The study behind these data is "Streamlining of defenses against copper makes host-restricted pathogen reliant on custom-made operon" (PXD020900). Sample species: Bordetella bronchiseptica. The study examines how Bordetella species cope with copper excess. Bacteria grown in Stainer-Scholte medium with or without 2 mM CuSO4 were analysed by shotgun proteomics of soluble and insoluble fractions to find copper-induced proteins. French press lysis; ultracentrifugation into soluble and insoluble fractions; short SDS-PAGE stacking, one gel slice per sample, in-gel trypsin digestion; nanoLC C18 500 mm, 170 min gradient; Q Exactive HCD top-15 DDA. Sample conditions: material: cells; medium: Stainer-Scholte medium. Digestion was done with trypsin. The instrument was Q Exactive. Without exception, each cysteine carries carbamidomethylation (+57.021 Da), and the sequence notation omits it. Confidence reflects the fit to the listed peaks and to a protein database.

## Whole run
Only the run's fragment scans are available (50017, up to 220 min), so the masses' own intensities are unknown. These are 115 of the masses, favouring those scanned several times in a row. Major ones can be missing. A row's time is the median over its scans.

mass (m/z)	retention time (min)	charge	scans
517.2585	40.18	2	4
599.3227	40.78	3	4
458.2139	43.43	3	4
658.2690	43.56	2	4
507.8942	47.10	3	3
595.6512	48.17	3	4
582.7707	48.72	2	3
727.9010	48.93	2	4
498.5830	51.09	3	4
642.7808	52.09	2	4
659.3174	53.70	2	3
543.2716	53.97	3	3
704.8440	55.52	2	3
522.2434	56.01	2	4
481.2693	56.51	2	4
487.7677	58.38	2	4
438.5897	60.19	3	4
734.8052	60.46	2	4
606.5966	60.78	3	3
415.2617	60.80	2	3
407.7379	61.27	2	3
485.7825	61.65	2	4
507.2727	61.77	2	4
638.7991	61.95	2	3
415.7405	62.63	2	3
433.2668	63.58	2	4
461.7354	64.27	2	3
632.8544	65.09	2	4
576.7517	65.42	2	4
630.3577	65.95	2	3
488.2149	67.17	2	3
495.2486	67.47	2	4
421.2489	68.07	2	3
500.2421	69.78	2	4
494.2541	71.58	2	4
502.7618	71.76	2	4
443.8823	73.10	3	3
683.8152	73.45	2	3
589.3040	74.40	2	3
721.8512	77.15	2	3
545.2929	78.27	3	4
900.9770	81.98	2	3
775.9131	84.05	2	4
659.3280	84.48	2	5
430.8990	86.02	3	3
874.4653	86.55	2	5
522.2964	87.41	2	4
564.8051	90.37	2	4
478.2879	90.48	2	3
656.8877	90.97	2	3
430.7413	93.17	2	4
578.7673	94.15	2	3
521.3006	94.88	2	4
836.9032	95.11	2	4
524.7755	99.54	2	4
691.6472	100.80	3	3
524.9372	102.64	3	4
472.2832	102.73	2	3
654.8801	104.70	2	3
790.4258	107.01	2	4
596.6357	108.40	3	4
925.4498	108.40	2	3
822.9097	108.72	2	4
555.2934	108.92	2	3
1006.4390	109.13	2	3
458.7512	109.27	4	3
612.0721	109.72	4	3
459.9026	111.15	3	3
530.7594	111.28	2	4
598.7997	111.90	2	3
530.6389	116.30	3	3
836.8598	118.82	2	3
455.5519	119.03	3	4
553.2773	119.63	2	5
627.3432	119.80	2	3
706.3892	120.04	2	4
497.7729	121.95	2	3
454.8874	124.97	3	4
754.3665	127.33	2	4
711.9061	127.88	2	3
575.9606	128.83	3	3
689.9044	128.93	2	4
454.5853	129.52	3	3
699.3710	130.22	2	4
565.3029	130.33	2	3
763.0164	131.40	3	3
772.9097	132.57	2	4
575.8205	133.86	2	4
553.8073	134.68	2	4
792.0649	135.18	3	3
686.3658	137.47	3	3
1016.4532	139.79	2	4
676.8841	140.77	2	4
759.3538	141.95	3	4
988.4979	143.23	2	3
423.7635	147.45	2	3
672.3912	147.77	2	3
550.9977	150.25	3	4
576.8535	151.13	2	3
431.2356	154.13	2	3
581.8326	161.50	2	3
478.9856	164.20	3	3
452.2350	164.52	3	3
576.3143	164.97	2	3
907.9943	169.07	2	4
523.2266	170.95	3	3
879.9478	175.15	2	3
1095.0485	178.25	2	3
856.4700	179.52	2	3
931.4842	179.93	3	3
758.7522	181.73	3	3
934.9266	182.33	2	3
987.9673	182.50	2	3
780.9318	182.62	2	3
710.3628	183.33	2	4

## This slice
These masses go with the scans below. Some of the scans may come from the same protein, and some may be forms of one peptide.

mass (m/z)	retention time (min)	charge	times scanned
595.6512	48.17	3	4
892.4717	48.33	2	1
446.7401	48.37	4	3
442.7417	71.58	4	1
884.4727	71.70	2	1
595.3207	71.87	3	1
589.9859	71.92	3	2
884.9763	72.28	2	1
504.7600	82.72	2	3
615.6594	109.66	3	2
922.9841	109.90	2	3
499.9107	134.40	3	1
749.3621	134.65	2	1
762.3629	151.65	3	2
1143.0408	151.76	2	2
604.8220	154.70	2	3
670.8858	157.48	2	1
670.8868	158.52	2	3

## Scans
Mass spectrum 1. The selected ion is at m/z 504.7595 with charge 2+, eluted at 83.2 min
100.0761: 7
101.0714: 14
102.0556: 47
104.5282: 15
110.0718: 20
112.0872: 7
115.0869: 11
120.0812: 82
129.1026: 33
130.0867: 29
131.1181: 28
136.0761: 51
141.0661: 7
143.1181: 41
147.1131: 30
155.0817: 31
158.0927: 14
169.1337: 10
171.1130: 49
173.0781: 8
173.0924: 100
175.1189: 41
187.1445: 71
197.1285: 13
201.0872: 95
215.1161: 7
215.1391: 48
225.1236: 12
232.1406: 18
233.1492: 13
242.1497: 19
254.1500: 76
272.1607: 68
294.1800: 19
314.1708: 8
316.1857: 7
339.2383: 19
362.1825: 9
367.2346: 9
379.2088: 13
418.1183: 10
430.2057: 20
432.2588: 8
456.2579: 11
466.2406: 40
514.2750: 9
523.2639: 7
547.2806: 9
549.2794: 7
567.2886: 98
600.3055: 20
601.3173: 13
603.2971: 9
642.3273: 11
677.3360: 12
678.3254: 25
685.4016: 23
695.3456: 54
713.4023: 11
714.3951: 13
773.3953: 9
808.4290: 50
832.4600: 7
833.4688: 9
Assignments: 175.1189 y1; 232.1406 y2; 379.2088 y3; 466.2406 y4; 567.2886 y5; 695.3456 y6; 808.4290 y7; 201.0872 b2; 314.1708 b3; 158.0927 y1-NH3; 215.1161 y2-NH3; 362.1825 y3-NH3; 549.2794 y5-H2O; 677.3360 y6-H2O; 678.3254 y6-NH3; 173.0924 a2; 101.0714 immonium Q; 102.0556 immonium E; 112.0872 immonium R-NH3; 120.0812 immonium F
Potential peptides:
1) AELQTSFGR (prob. 99%)
Source protein: Transcription termination/antitermination protein NusG (nusG, A0ABR4RGF2)

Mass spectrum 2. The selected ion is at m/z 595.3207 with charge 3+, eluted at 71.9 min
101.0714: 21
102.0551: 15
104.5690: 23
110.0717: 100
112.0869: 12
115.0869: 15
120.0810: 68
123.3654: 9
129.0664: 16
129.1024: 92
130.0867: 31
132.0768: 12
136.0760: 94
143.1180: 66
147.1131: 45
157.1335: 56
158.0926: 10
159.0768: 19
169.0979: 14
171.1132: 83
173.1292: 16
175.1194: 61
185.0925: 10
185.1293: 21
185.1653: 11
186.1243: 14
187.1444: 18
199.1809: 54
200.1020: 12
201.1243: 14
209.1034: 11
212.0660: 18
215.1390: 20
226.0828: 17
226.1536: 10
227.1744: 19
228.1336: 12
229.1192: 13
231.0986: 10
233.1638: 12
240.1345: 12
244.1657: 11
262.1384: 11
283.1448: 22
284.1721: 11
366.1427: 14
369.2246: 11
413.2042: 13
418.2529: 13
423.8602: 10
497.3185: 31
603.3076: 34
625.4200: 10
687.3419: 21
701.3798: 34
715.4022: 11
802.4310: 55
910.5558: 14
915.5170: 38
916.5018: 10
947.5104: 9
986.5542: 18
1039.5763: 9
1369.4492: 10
Assignments: 147.1131 y1; 244.1657 y2; 497.3185 y4; 625.4200 y5; 910.5558 y8; 1039.5763 y9; 227.1744 b2; 129.1024 y1-H2O; 130.0867 y1-NH3; 226.1536 y2-H2O; 369.2246 y6-NH3++; 418.2529 y7-H2O++; 199.1809 a2; 101.0714 immonium Q; 102.0551 immonium E; 112.0869 immonium R-NH3
Potential peptides:
1) ILNQM(+15.99)EEGVEKPRPK (prob. 90%)
Source protein: Transcription termination/antitermination protein NusG (nusG, A0ABR4RGF2)

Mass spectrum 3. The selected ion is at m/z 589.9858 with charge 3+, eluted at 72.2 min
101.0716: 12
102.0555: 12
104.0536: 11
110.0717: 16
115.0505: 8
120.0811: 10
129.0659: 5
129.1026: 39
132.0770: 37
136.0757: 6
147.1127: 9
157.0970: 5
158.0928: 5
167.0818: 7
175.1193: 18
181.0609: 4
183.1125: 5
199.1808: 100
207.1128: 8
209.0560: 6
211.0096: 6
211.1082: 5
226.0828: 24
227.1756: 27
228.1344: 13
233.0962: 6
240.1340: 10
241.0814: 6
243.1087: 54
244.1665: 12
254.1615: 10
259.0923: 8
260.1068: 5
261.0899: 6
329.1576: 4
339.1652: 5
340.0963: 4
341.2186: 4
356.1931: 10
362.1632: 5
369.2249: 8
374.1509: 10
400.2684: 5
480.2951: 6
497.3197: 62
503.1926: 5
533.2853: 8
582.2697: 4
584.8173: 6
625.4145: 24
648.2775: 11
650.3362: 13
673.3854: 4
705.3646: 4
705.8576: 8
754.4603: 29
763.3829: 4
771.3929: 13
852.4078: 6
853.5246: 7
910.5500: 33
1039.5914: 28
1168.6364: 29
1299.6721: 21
Relative to scan 2, this peptide measures about 16.00 Da lighter. The peaks in common include that scan's b2, y1, y2, y4, y5, y8 and y9.
Assignments: 147.1127 y1; 244.1665 y2; 400.2684 y3; 497.3197 y4; 625.4145 y5; 754.4603 y6; 853.5246 y7; 910.5500 y8; 1039.5914 y9; 1168.6364 y10; 584.8173 y10++; 1299.6721 y11; 650.3362 y11++; 771.3929 y13++; 227.1756 b2; 341.2186 b3; 129.1026 y1-H2O; 480.2951 y4-NH3; 369.2249 y6-NH3++; 705.3646 y12-H2O++; 705.8576 y12-NH3++; 199.1808 a2; 157.0970 internal GV; 228.1344 internal LN; 233.0962 internal ME-CO; 241.0814 internal EE-H2O; 243.1087 internal NQ; 254.1615 internal PR; 259.0923 internal EE; 260.1068 internal QM; 261.0899 internal ME; 356.1931 internal LNQ; 374.1509 internal NQM; 503.1926 internal NQME; 101.0716 immonium Q; 102.0555 immonium E; 104.0536 immonium M
Potential peptides:
1) ILNQMEEGVEKPRPK (prob. 99%)
Source protein: Transcription termination/antitermination protein NusG (nusG, A0ABR4RGF2)

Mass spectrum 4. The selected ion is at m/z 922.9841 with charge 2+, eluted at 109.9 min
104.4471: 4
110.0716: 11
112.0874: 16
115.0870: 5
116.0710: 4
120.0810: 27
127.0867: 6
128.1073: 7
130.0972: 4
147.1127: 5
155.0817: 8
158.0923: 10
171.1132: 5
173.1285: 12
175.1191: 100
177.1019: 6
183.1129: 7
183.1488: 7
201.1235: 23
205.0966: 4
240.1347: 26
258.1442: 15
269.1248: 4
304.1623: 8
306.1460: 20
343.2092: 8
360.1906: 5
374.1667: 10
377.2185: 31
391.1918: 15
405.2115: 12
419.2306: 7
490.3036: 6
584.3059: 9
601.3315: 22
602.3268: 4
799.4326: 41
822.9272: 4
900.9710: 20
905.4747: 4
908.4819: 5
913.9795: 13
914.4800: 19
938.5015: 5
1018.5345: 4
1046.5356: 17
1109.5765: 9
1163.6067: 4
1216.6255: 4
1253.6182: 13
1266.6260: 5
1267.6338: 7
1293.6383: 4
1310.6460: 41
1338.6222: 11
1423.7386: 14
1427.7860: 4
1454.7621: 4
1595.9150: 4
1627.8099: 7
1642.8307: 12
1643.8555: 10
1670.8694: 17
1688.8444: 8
Assignments: 175.1191 y1; 304.1623 y2; 391.1918 y3; 601.3315 y5; 799.4326 y7; 822.9272 y16++; 201.1235 b2; 258.1442 b3; 405.2115 b4; 1046.5356 b11; 1454.7621 b15; 1670.8694 b17; 158.0923 y1-NH3; 374.1667 y3-NH3; 584.3059 y5-NH3; 938.5015 y8-NH3; 1109.5765 y10-NH3; 1253.6182 y12-NH3; 1310.6460 y13-NH3; 1423.7386 y14-NH3; 1627.8099 y16-NH3; 183.1129 b2-H2O; 240.1347 b3-H2O; 173.1285 a2; 377.2185 a4; 913.9795 p-H2O++; 914.4800 p-NH3++; 171.1132 internal LG; 177.1019 internal GF-CO; 205.0966 internal GF; 306.1460 internal TGF; 419.2306 internal TGFL; 112.0874 immonium R-NH3; 120.0810 immonium F
Potential peptides:
1) VTGFLGGSGNRPTPISER (prob. 90%)
Source protein: Transcription termination/antitermination protein NusG (nusG, A0ABR4RGF2)

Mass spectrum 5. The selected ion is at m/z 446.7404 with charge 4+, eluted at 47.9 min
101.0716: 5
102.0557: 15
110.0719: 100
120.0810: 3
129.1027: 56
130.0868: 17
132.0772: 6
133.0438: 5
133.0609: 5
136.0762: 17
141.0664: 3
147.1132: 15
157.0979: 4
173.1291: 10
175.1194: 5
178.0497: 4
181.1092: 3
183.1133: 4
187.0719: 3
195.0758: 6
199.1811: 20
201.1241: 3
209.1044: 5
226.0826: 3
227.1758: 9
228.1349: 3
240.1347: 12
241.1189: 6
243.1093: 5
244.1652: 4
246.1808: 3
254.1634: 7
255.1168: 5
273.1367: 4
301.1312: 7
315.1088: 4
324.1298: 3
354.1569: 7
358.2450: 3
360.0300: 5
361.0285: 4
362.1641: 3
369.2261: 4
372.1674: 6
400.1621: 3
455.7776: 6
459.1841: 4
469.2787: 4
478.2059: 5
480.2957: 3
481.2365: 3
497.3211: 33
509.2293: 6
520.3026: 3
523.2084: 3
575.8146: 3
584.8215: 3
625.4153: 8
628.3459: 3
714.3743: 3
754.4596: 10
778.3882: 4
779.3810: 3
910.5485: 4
The same neutral mass as scan 2, in a different charge state, but 24 min earlier. Recurring here: scan 2's b2, y1, y2, y4, y5 and y8.
Assignments: 147.1132 y1; 244.1652 y2; 497.3211 y4; 625.4153 y5; 754.4596 y6; 910.5485 y8; 455.7776 y8++; 520.3026 y9++; 584.8215 y10++; 227.1758 b2; 469.2787 b4; 129.1027 y1-H2O; 130.0868 y1-NH3; 480.2957 y4-NH3; 575.8146 y10-H2O++; 199.1811 a2; 101.0716 immonium Q; 102.0557 immonium E
Potential peptides:
1) ILNQM(+15.99)EEGVEKPRPK (prob. 99%)
Source protein: Transcription termination/antitermination protein NusG (nusG, A0ABR4RGF2)

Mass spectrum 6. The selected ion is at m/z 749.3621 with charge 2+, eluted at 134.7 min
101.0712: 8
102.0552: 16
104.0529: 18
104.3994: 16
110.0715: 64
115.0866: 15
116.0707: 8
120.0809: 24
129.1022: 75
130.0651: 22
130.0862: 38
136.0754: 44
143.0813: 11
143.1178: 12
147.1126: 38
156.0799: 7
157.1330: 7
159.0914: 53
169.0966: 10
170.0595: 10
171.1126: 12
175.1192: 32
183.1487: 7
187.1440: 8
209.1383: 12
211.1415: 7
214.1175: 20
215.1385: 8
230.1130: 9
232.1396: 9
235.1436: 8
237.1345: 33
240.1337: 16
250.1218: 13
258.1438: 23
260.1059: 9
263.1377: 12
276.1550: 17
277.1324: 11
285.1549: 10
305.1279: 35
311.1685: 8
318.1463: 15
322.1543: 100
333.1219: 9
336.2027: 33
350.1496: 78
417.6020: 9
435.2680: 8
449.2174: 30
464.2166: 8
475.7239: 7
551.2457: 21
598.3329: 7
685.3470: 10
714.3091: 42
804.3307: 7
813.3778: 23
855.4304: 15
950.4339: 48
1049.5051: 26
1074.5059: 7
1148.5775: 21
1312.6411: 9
Assignments: 147.1126 y1; 276.1550 y2; 464.2166 y4; 551.2457 y5; 714.3091 y6; 813.3778 y7; 950.4339 y8; 475.7239 y8++; 1049.5051 y9; 1148.5775 y10; 350.1496 b2; 449.2174 b3; 685.3470 b5; 129.1022 y1-H2O; 130.0862 y1-NH3; 258.1438 y2-H2O; 322.1543 a2; 209.1383 internal VH-CO; 235.1436 internal YV-CO; 237.1345 internal VH; 263.1377 internal YV; 336.2027 internal VVH; 435.2680 internal VVHV; 102.0552 immonium E; 104.0529 immonium M; 110.0715 immonium H; 136.0754 immonium Y; 159.0914 immonium W
Potential peptides:
1) WYVVHVYSGMEK (prob. 99%)
Source protein: Transcription termination/antitermination protein NusG (nusG, A0ABR4RGF2)

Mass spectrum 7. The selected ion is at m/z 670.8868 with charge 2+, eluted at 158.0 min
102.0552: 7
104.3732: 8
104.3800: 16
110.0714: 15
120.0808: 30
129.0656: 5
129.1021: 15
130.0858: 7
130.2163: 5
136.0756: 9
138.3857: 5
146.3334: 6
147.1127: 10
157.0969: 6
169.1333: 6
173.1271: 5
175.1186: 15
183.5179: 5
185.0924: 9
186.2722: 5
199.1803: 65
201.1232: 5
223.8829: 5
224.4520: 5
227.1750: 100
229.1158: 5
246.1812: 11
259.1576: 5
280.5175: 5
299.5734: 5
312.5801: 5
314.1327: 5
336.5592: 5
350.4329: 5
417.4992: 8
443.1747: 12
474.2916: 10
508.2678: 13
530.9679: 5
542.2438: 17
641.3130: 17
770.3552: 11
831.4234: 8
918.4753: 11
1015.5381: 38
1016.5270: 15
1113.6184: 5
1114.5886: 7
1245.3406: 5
Assignments: 147.1127 y1; 246.1812 y2; 474.2916 y4; 918.4753 y8; 1015.5381 y9; 508.2678 y9++; 1114.5886 y10; 227.1750 b2; 129.1021 y1-H2O; 130.0858 y1-NH3; 199.1803 a2; 157.0969 internal PS-CO; 185.0924 internal PS; 201.1232 internal EV-CO; 229.1158 internal EV; 314.1327 internal PSE; 443.1747 internal PSEE; 542.2438 internal PSEEV; 641.3130 internal PSEEVV; 102.0552 immonium E
Potential peptides:
1) ILVPSEEVVEVK (prob. 99%)
Source protein: Transcription termination/antitermination protein NusG (nusG, A0ABR4RGF2)

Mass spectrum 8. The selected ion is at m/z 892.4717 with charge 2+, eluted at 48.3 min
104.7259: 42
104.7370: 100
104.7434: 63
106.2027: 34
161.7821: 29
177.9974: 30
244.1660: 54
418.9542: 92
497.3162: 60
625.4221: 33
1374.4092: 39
The same neutral mass as scan 5, at another charge and at about the same time. Shared peaks include that scan's y2, y4 and y5.
Assignments: 244.1660 y2; 497.3162 y4; 625.4221 y5
Potential peptides:
1) ILNQM(+15.99)EEGVEKPRPK (prob. 60%)
Source protein: Transcription termination/antitermination protein NusG (nusG, A0ABR4RGF2), if the peptide is right

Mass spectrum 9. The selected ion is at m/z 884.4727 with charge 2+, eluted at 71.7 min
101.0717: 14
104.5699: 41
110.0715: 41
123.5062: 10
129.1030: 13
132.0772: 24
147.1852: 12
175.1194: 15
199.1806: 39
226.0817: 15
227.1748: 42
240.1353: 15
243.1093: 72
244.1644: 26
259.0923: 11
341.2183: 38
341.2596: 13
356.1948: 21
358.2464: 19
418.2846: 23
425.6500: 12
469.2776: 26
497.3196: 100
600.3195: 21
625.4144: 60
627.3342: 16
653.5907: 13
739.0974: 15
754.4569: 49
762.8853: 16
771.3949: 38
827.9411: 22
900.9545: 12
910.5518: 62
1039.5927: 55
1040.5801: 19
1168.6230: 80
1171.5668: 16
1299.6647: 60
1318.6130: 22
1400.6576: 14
Same neutral mass as scan 3, at another charge and at about the same time. Shared peaks include scan 3's y4, y5, y6, y8, y9, y10, y11 and y13++.
Assignments: 244.1644 y2; 497.3196 y4; 625.4144 y5; 754.4569 y6; 910.5518 y8; 1039.5927 y9; 1168.6230 y10; 1299.6647 y11; 771.3949 y13++; 827.9411 y14++; 227.1748 b2; 341.2183 b3; 469.2776 b4; 600.3195 b5; 762.8853 b13++; 129.1030 y1-H2O; 199.1806 a2; 243.1093 internal NQ; 259.0923 internal EE; 356.1948 internal LNQ; 101.0717 immonium Q
Potential peptides:
1) ILNQMEEGVEKPRPK (prob. 99%)
Source protein: Transcription termination/antitermination protein NusG (nusG, A0ABR4RGF2)

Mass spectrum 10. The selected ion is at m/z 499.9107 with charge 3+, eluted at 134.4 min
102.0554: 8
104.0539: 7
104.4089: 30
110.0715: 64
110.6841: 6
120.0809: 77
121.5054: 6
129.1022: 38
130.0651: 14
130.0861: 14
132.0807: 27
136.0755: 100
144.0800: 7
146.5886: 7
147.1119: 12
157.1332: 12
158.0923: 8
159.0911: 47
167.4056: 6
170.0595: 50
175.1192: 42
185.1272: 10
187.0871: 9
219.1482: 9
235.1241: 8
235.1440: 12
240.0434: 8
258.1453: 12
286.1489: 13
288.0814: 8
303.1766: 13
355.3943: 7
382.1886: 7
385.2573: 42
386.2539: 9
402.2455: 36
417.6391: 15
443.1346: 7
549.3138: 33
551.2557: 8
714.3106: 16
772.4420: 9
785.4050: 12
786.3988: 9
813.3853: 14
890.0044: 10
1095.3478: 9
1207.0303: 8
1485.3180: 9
Same neutral mass as scan 6, in a different charge state and at about the same time. Recurring here: that scan's y1, y5, y6 and y7.
Assignments: 147.1119 y1; 551.2557 y5; 714.3106 y6; 813.3853 y7; 129.1022 y1-H2O; 130.0861 y1-NH3; 258.1453 y2-H2O; 102.0554 immonium E; 104.0539 immonium M; 110.0715 immonium H; 136.0755 immonium Y; 159.0911 immonium W
Potential peptides:
1) WYVVHVYSGMEK (prob. 90%)
Source protein: Transcription termination/antitermination protein NusG (nusG, A0ABR4RGF2)

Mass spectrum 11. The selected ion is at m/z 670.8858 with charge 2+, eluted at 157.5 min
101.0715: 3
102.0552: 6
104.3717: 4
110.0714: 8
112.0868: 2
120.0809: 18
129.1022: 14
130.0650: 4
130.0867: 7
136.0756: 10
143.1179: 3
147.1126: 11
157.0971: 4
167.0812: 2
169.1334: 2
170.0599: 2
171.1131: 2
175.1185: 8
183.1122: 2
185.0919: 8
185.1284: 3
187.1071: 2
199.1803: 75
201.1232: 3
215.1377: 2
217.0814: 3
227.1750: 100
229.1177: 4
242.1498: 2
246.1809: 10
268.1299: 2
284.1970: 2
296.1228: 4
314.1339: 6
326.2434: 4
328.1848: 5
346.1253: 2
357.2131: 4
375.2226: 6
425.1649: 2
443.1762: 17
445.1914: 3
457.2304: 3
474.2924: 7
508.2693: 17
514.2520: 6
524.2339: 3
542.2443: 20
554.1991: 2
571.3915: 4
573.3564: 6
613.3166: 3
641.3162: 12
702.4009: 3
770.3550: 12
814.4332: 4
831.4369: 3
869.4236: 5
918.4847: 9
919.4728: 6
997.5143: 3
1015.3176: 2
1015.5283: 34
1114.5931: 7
The same precursor as scan 7. The peaks in common include scan 7's b2, y1, y2, y4, y8, y9, y9++ and y10.
Assignments: 147.1126 y1; 246.1809 y2; 375.2226 y3; 474.2924 y4; 573.3564 y5; 702.4009 y6; 831.4369 y7; 918.4847 y8; 1015.5283 y9; 508.2693 y9++; 1114.5931 y10; 227.1750 b2; 326.2434 b3; 129.1022 y1-H2O; 130.0867 y1-NH3; 357.2131 y3-H2O; 997.5143 y9-H2O; 199.1803 a2; 157.0971 internal PS-CO; 167.0812 internal PS-H2O; 185.0919 internal PS; 201.1232 internal EV-CO; 217.0814 internal SE; 229.1177 internal EV; 296.1228 internal PSE-H2O; 314.1339 internal PSE; 328.1848 internal EVV; 346.1253 internal SEE; 443.1762 internal PSEE; 445.1914 internal SEEV; 457.2304 internal EEVV; 542.2443 internal PSEEV; 641.3162 internal PSEEVV; 102.0552 immonium E
Potential peptides:
1) ILVPSEEVVEVK (prob. 99%)
Source protein: Transcription termination/antitermination protein NusG (nusG, A0ABR4RGF2)

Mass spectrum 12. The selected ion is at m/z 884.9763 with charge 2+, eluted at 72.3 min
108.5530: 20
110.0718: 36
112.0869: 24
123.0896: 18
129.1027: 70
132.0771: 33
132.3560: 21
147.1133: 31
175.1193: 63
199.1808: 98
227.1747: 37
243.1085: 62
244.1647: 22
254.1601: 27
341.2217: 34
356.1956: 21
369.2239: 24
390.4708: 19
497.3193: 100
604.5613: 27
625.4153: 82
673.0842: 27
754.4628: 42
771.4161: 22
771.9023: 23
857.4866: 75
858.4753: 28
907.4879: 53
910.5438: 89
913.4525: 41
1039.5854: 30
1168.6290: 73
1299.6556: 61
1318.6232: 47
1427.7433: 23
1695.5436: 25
Assignments: 147.1133 y1; 244.1647 y2; 497.3193 y4; 625.4153 y5; 754.4628 y6; 910.5438 y8; 1039.5854 y9; 1168.6290 y10; 1299.6556 y11; 1427.7433 y12; 227.1747 b2; 341.2217 b3; 129.1027 y1-H2O; 199.1808 a2; 243.1085 internal NQ; 254.1601 internal PR; 112.0869 immonium R-NH3
Potential peptides:
1) ILNQMEEGVEKPRPK as its M+1 isotope (prob. 99%)
Source protein: Transcription termination/antitermination protein NusG (nusG, A0ABR4RGF2)

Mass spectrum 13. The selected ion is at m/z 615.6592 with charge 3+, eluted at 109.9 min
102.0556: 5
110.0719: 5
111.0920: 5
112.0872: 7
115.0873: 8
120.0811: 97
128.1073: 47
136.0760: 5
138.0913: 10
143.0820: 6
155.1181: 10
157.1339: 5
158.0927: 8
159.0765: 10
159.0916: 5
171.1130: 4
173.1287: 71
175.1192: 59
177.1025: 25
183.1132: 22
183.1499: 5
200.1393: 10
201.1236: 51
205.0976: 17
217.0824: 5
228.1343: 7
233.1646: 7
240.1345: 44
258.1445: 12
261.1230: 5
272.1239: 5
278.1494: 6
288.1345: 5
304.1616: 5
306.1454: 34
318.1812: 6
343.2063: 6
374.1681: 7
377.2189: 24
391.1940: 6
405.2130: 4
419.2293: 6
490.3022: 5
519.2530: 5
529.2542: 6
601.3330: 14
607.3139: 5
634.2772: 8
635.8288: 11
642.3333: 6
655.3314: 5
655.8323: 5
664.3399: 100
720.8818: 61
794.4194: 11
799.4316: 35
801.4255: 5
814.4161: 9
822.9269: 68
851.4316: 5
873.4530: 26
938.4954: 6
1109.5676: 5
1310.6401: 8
The same neutral mass as scan 4, in a different charge state and at about the same time. Recurring here: that scan's b3, b4, y1, y2, y3, y5, y7 and y16++.
Assignments: 175.1192 y1; 304.1616 y2; 391.1940 y3; 601.3330 y5; 799.4316 y7; 607.3139 y11++; 635.8288 y12++; 664.3399 y13++; 720.8818 y14++; 794.4194 y15++; 822.9269 y16++; 873.4530 y17++; 201.1236 b2; 258.1445 b3; 405.2130 b4; 158.0927 y1-NH3; 374.1681 y3-NH3; 1109.5676 y10-NH3; 1310.6401 y13-NH3; 655.3314 y13-H2O++; 655.8323 y13-NH3++; 814.4161 y16-NH3++; 183.1132 b2-H2O; 240.1345 b3-H2O; 173.1287 a2; 377.2189 a4; 159.0765 internal TG; 171.1130 internal LG; 177.1025 internal GF-CO; 205.0976 internal GF; 217.0824 internal SE; 228.1343 internal LGG; 288.1345 internal TGF-H2O; 306.1454 internal TGF; 318.1812 internal GFL; 419.2293 internal TGFL; 102.0556 immonium E; 112.0872 immonium R-NH3; 120.0811 immonium F
Potential peptides:
1) VTGFLGGSGNRPTPISER (prob. 99%)
Source protein: Transcription termination/antitermination protein NusG (nusG, A0ABR4RGF2)

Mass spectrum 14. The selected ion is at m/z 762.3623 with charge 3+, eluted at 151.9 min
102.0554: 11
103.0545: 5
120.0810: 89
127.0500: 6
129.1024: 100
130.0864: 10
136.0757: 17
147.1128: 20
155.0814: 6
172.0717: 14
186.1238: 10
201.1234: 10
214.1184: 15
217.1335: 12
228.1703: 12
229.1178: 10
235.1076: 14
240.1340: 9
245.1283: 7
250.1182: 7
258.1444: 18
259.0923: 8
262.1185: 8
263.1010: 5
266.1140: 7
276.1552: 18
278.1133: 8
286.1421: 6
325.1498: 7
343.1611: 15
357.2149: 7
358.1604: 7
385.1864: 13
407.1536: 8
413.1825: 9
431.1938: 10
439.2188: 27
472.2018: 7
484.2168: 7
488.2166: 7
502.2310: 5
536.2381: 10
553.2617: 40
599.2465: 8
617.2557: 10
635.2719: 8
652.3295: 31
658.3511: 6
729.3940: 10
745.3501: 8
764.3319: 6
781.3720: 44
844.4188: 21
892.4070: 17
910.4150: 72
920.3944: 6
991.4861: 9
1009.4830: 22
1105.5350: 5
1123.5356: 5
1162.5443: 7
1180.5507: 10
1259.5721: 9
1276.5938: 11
Assignments: 147.1128 y1; 276.1552 y2; 439.2188 y3; 553.2617 y4; 652.3295 y5; 781.3720 y6; 910.4150 y7; 1009.4830 y8; 1123.5356 y9; 1180.5507 y10; 228.1703 b2; 357.2149 b3; 658.3511 b6; 729.3940 b7; 844.4188 b8; 991.4861 b9; 1105.5350 b10; 1162.5443 b11; 1276.5938 b12; 129.1024 y1-H2O; 130.0864 y1-NH3; 258.1444 y2-H2O; 536.2381 y4-NH3; 892.4070 y7-H2O; 1259.5721 b12-NH3; 155.0814 internal GP; 172.0717 internal NG; 186.1238 internal NV-CO; 201.1234 internal VE-CO; 214.1184 internal NV; 217.1335 internal PF-CO; 229.1178 internal VE; 235.1076 internal DF-CO; 245.1283 internal PF; 250.1182 internal NY-CO; 259.0923 internal EE; 262.1185 internal FN; 263.1010 internal DF; 278.1133 internal NY; 325.1498 internal NVE-H2O; 343.1611 internal NVE; 358.1604 internal VEE; 407.1536 internal NYE; 431.1938 internal EGPF; 472.2018 internal NVEE; 102.0554 immonium E; 120.0810 immonium F; 136.0757 immonium Y
Potential peptides:
1) VKEGPFADFNGNVEEVNYEK (prob. 99%)
Source protein: Transcription termination/antitermination protein NusG (nusG, A0ABR4RGF2)

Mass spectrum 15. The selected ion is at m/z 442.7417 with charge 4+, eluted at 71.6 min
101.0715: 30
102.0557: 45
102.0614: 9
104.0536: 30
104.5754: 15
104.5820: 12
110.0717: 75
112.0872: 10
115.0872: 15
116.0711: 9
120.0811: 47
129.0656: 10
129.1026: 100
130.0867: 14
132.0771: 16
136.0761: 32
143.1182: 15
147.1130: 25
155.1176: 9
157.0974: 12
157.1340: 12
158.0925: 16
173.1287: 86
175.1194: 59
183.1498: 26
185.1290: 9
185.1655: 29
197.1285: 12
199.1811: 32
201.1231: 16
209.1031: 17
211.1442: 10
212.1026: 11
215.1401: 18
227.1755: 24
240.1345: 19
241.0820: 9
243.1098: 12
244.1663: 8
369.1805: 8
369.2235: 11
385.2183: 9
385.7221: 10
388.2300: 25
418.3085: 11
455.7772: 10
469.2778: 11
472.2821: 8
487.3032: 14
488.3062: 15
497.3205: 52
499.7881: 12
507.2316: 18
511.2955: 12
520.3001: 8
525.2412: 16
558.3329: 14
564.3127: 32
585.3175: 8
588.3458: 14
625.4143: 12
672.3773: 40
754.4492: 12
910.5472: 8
Same neutral mass as scan 3, at another charge. Recurring here: scan 3's b2, y1, y2, y4, y5 and y8.
Assignments: 147.1130 y1; 244.1663 y2; 497.3205 y4; 625.4143 y5; 910.5472 y8; 455.7772 y8++; 520.3001 y9++; 227.1755 b2; 469.2778 b4; 129.1026 y1-H2O; 130.0867 y1-NH3; 369.2235 y6-NH3++; 511.2955 y9-H2O++; 199.1811 a2; 101.0715 immonium Q; 102.0557 immonium E; 104.0536 immonium M; 112.0872 immonium R-NH3
Potential peptides:
1) ILNQMEEGVEKPRPK (prob. 99%)
Source protein: Transcription termination/antitermination protein NusG (nusG, A0ABR4RGF2)

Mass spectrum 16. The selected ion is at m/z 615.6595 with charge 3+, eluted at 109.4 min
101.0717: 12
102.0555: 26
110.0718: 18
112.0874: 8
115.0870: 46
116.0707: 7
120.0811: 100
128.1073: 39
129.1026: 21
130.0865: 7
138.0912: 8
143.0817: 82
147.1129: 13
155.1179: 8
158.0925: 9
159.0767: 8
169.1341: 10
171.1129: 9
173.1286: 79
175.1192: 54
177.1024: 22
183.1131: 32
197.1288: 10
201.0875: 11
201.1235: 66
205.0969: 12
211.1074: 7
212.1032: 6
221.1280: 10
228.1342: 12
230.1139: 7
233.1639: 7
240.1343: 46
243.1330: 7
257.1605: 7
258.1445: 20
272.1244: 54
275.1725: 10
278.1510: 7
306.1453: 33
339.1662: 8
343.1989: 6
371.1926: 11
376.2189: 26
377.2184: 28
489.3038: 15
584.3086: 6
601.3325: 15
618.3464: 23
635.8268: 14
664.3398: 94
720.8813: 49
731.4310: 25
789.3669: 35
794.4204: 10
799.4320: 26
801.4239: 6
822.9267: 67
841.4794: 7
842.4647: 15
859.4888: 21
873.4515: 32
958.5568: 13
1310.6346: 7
Same precursor as scan 13. Shared peaks include that scan's y5, y7, y12++, y13++, y14++, y15++, y16++ and y17++.
Assignments: 175.1192 y1; 601.3325 y5; 799.4320 y7; 635.8268 y12++; 664.3398 y13++; 720.8813 y14++; 794.4204 y15++; 822.9267 y16++; 873.4515 y17++; 201.1235 b2; 258.1445 b3; 158.0925 y1-NH3; 584.3086 y5-NH3; 1310.6346 y13-NH3; 183.1131 b2-H2O; 240.1343 b3-H2O; 173.1286 a2; 159.0767 internal TG; 171.1129 internal LG; 177.1024 internal GF-CO; 205.0969 internal GF; 228.1342 internal LGG; 306.1453 internal TGF; 102.0555 immonium E; 112.0874 immonium R-NH3; 120.0811 immonium F
Potential peptides:
1) VTGFLGGSGNRPTPISER (prob. 99%)
Source protein: Transcription termination/antitermination protein NusG (nusG, A0ABR4RGF2)

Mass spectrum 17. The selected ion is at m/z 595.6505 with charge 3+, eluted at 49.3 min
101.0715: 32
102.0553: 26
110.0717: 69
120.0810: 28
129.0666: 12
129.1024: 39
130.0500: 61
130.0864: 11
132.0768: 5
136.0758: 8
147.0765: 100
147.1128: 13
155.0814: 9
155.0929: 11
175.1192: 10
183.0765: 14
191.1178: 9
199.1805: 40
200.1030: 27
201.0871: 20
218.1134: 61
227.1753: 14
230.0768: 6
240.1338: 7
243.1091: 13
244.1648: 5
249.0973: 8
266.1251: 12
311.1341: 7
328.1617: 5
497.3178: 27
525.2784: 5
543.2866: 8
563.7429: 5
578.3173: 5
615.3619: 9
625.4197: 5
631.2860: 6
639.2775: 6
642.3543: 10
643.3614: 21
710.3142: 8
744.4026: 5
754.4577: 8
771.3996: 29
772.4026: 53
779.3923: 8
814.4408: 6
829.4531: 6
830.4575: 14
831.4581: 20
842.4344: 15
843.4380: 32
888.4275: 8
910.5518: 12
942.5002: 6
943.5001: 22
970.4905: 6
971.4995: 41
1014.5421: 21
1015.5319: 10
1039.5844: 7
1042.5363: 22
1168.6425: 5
Assignments: 147.1128 y1; 244.1648 y2; 497.3178 y4; 625.4197 y5; 754.4577 y6; 910.5518 y8; 1039.5844 y9; 1168.6425 y10; 779.3923 y13++; 227.1753 b2; 129.1024 y1-H2O; 130.0864 y1-NH3; 199.1805 a2; 101.0715 immonium Q; 102.0553 immonium E
Potential peptides:
1) ILNQM(+15.99)EEGVEKPRPK as its M+1 isotope (prob. 90%)
Source protein: Transcription termination/antitermination protein NusG (nusG, A0ABR4RGF2)

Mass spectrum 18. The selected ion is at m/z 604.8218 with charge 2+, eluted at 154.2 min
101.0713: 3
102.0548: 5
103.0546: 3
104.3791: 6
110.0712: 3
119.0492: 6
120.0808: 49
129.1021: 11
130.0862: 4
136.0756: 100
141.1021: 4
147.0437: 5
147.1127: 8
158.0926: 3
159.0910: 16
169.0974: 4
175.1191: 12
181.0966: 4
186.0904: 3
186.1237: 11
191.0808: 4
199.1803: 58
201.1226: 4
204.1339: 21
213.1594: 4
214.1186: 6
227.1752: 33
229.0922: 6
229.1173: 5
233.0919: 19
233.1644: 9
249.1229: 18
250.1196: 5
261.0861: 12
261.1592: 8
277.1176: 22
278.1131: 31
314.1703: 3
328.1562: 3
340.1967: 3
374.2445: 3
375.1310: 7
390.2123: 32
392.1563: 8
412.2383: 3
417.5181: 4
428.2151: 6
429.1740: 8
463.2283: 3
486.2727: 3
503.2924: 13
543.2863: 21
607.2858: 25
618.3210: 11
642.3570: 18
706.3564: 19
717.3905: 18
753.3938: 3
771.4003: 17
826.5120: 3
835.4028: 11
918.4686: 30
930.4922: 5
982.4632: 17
Assignments: 175.1191 y1; 607.2858 y5; 706.3564 y6; 835.4028 y7; 982.4632 y8; 227.1752 b2; 374.2445 b3; 503.2924 b4; 158.0926 y1-NH3; 543.2863 y5-CH4SO; 642.3570 y6-CH4SO; 771.4003 y7-CH4SO; 918.4686 y8-CH4SO; 199.1803 a2; 102.0548 immonium E; 120.0808 immonium F
Potential peptides:
1) ILFEVGEM(+15.99)VR (prob. 99%)
Source protein: Transcription termination/antitermination protein NusG (nusG, A0ABR4RGF2)
Likely co-fragmented peptide: YNNVVDIWGK/2 at m/z 604.31, with 147.1127 y1; 204.1339 y2; 278.1131 b2; 390.2123 y3; 392.1563 b3; 618.3210 y5; 717.3905 y6

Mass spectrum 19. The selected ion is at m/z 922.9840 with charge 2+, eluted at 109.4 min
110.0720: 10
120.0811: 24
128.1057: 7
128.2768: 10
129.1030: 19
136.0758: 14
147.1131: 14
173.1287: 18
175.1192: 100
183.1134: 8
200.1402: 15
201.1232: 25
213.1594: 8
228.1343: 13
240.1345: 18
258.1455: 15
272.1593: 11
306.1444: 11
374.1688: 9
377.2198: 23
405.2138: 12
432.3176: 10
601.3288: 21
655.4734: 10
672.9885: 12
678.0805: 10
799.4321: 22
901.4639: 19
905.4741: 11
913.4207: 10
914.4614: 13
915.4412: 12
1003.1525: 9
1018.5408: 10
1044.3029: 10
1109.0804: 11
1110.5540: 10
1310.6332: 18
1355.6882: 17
Same precursor as scan 4. The peaks in common include that scan's b2, b3, b4, y1, y5 and y7.
Assignments: 175.1192 y1; 601.3288 y5; 799.4321 y7; 201.1232 b2; 258.1455 b3; 405.2138 b4; 374.1688 y3-NH3; 183.1134 b2-H2O; 240.1345 b3-H2O; 173.1287 a2; 377.2198 a4; 228.1343 internal LGG; 306.1444 internal TGF; 120.0811 immonium F
Potential peptides:
1) VTGFLGGSGNRPTPISER (prob. 90%)
Source protein: Transcription termination/antitermination protein NusG (nusG, A0ABR4RGF2)

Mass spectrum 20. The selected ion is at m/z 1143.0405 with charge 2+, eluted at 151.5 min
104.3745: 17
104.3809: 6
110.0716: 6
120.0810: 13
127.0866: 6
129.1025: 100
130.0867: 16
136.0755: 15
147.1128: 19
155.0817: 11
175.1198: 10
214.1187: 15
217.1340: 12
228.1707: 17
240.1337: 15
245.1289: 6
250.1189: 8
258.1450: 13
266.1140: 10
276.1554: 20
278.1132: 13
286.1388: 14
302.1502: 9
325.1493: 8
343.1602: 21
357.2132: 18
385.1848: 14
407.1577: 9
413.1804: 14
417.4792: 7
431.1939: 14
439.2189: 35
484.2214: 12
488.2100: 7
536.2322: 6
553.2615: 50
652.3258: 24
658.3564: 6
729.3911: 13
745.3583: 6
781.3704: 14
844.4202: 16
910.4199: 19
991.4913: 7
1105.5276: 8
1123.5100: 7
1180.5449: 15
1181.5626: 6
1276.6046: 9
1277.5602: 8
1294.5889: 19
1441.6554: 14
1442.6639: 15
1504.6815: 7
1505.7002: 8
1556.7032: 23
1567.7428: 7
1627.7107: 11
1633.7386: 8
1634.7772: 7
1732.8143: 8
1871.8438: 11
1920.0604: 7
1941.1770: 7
The same neutral mass as scan 14, in a different charge state and at about the same time. The peaks in common include that scan's y1, y2, y3, y4, y5, y6, y7 and y10.
Assignments: 147.1128 y1; 276.1554 y2; 439.2189 y3; 553.2615 y4; 652.3258 y5; 781.3704 y6; 910.4199 y7; 1123.5100 y9; 1180.5449 y10; 1294.5889 y11; 1441.6554 y12; 1556.7032 y13; 1627.7107 y14; 1871.8438 y16; 228.1707 b2; 357.2132 b3; 658.3564 b6; 729.3911 b7; 844.4202 b8; 991.4913 b9; 1105.5276 b10; 1276.6046 b12; 1633.7386 b15; 1732.8143 b16; 129.1025 y1-H2O; 130.0867 y1-NH3; 258.1450 y2-H2O; 536.2322 y4-NH3; 1277.5602 y11-NH3; 127.0866 internal GP-CO; 155.0817 internal GP; 214.1187 internal NV; 217.1340 internal PF-CO; 245.1289 internal PF; 250.1189 internal NY-CO; 278.1132 internal NY; 302.1502 internal GPF; 325.1493 internal NVE-H2O; 343.1602 internal NVE; 385.1848 internal NGNV; 407.1577 internal NYE; 431.1939 internal EGPF; 120.0810 immonium F; 136.0755 immonium Y; 1442.6639 y12 isotope
Potential peptides:
1) VKEGPFADFNGNVEEVNYEK (prob. 99%)
Source protein: Transcription termination/antitermination protein NusG (nusG, A0ABR4RGF2)

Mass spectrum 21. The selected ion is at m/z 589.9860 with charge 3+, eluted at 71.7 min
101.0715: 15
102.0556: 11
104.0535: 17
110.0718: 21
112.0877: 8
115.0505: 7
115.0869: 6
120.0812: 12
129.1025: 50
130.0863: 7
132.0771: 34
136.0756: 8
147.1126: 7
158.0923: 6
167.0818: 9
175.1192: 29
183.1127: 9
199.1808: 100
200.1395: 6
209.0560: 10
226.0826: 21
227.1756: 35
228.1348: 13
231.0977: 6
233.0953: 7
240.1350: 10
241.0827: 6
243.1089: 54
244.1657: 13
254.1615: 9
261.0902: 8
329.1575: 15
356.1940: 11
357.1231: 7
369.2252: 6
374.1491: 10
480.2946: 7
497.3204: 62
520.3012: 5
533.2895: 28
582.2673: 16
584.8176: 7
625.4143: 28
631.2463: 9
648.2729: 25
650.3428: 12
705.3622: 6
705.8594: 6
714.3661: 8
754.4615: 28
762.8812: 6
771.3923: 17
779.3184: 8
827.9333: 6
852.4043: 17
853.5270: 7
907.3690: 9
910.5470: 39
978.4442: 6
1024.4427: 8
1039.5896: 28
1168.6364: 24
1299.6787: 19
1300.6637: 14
The same precursor as scan 3. Shared peaks include scan 3's y7, y8, y9, y10, y10++, y11, y11++ and y13++.
Assignments: 147.1126 y1; 244.1657 y2; 497.3204 y4; 625.4143 y5; 754.4615 y6; 853.5270 y7; 910.5470 y8; 1039.5896 y9; 520.3012 y9++; 1168.6364 y10; 584.8176 y10++; 1299.6787 y11; 650.3428 y11++; 714.3661 y12++; 771.3923 y13++; 827.9333 y14++; 227.1756 b2; 129.1025 y1-H2O; 130.0863 y1-NH3; 480.2946 y4-NH3; 705.3622 y12-H2O++; 705.8594 y12-NH3++; 199.1808 a2; 200.1395 internal LN-CO; 228.1348 internal LN; 233.0953 internal ME-CO; 243.1089 internal NQ; 254.1615 internal PR; 261.0902 internal ME; 356.1940 internal LNQ; 374.1491 internal NQM; 101.0715 immonium Q; 102.0556 immonium E; 104.0535 immonium M; 112.0877 immonium R-NH3
Potential peptides:
1) ILNQMEEGVEKPRPK (prob. 99%)
Source protein: Transcription termination/antitermination protein NusG (nusG, A0ABR4RGF2)
Likely co-fragmented peptide: RGDGFDMQVR/2 at m/z 590.78, with 175.1192 y1; 329.1575 b3; 533.2895 y4; 648.2729 b6; 779.3184 b7; 852.4043 y7; 907.3690 b8

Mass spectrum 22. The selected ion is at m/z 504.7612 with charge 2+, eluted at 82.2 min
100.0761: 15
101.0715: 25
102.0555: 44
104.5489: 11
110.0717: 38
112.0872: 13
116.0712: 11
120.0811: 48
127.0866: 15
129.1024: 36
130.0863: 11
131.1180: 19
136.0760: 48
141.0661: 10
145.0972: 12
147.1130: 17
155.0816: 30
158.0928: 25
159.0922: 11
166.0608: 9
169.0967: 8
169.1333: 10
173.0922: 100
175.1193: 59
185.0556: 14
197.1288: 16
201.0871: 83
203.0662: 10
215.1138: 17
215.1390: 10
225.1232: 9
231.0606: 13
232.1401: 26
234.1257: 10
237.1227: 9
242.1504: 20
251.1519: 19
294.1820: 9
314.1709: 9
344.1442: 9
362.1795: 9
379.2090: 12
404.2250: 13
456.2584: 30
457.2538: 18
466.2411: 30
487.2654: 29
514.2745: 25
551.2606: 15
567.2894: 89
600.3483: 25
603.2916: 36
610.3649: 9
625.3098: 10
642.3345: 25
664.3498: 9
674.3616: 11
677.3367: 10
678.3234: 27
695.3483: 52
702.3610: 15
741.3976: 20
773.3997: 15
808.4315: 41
Same precursor as scan 1. Recurring here: that scan's b3, y1, y2, y3, y4, y5, y6 and y7.
Assignments: 175.1193 y1; 232.1401 y2; 379.2090 y3; 466.2411 y4; 567.2894 y5; 695.3483 y6; 808.4315 y7; 201.0871 b2; 314.1709 b3; 158.0928 y1-NH3; 215.1138 y2-NH3; 362.1795 y3-NH3; 677.3367 y6-H2O; 678.3234 y6-NH3; 173.0922 a2; 242.1504 internal LQ; 101.0715 immonium Q; 102.0555 immonium E; 112.0872 immonium R-NH3; 120.0811 immonium F
Potential peptides:
1) AELQTSFGR (prob. 99%)
Source protein: Transcription termination/antitermination protein NusG (nusG, A0ABR4RGF2)

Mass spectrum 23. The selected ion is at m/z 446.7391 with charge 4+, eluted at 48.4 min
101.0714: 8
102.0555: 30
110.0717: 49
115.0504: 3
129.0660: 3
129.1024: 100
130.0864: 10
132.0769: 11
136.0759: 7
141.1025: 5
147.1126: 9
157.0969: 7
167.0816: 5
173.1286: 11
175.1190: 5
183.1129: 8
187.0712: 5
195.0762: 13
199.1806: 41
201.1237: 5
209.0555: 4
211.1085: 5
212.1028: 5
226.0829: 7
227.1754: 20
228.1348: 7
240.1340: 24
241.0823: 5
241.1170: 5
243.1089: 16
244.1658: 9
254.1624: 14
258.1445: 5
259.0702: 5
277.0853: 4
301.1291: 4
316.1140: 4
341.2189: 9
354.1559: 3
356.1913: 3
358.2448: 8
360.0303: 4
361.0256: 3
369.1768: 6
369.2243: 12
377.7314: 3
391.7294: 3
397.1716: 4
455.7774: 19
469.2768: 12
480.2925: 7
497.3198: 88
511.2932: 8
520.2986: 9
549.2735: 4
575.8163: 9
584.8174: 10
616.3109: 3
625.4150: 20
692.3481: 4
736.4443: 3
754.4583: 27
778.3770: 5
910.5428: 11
Same precursor as scan 5. Recurring here: that scan's y2, y4, y5, y6, y8, y8++, y9++ and y10++.
Assignments: 147.1126 y1; 244.1658 y2; 497.3198 y4; 625.4150 y5; 754.4583 y6; 377.7314 y6++; 910.5428 y8; 455.7774 y8++; 520.2986 y9++; 584.8174 y10++; 227.1754 b2; 341.2189 b3; 469.2768 b4; 616.3109 b5; 129.1024 y1-H2O; 130.0864 y1-NH3; 480.2925 y4-NH3; 736.4443 y6-H2O; 511.2932 y9-H2O++; 575.8163 y10-H2O++; 199.1806 a2; 157.0969 internal GV; 187.0712 internal EG; 228.1348 internal LN; 240.1340 internal EK-H2O; 243.1089 internal NQ; 254.1624 internal PR; 258.1445 internal EK; 277.0853 internal M(+15.99)E; 316.1140 internal EEG; 356.1913 internal LNQ; 101.0714 immonium Q; 102.0555 immonium E
Potential peptides:
1) ILNQM(+15.99)EEGVEKPRPK (prob. 99%)
Source protein: Transcription termination/antitermination protein NusG (nusG, A0ABR4RGF2)

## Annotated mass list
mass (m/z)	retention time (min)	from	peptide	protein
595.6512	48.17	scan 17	ILNQM(+15.99)EEGVEKPRPK as its M+1 isotope	nusG
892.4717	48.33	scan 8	ILNQM(+15.99)EEGVEKPRPK (uncertain)	nusG, if the peptide is right
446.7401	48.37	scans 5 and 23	ILNQM(+15.99)EEGVEKPRPK	nusG
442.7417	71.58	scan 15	ILNQMEEGVEKPRPK	nusG
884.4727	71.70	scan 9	ILNQMEEGVEKPRPK	nusG
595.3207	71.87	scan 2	ILNQM(+15.99)EEGVEKPRPK	nusG
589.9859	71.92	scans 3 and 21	ILNQMEEGVEKPRPK	nusG
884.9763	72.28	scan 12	ILNQMEEGVEKPRPK as its M+1 isotope	nusG
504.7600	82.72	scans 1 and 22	AELQTSFGR	nusG
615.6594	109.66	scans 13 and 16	VTGFLGGSGNRPTPISER	nusG
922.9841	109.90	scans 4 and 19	VTGFLGGSGNRPTPISER	nusG
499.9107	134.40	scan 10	WYVVHVYSGMEK	nusG
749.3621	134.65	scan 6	WYVVHVYSGMEK	nusG
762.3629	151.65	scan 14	VKEGPFADFNGNVEEVNYEK	nusG
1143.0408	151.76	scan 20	VKEGPFADFNGNVEEVNYEK	nusG
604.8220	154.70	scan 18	ILFEVGEM(+15.99)VR	nusG
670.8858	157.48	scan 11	ILVPSEEVVEVK	nusG
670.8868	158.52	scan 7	ILVPSEEVVEVK	nusG

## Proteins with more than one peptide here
- Scans 1, 2, 3, 4, 5, 6, 7, 9, 10, 11, 12, 13, 14, 15, 16, 17, 18, 19, 20, 21, 22 and 23: 7 peptides of Transcription termination/antitermination protein NusG (nusG, A0ABR4RGF2). These scans cover residues 5-16, 29-49, 85-102 and 107-151 of its 177 residues. Scan 8 may belong here too.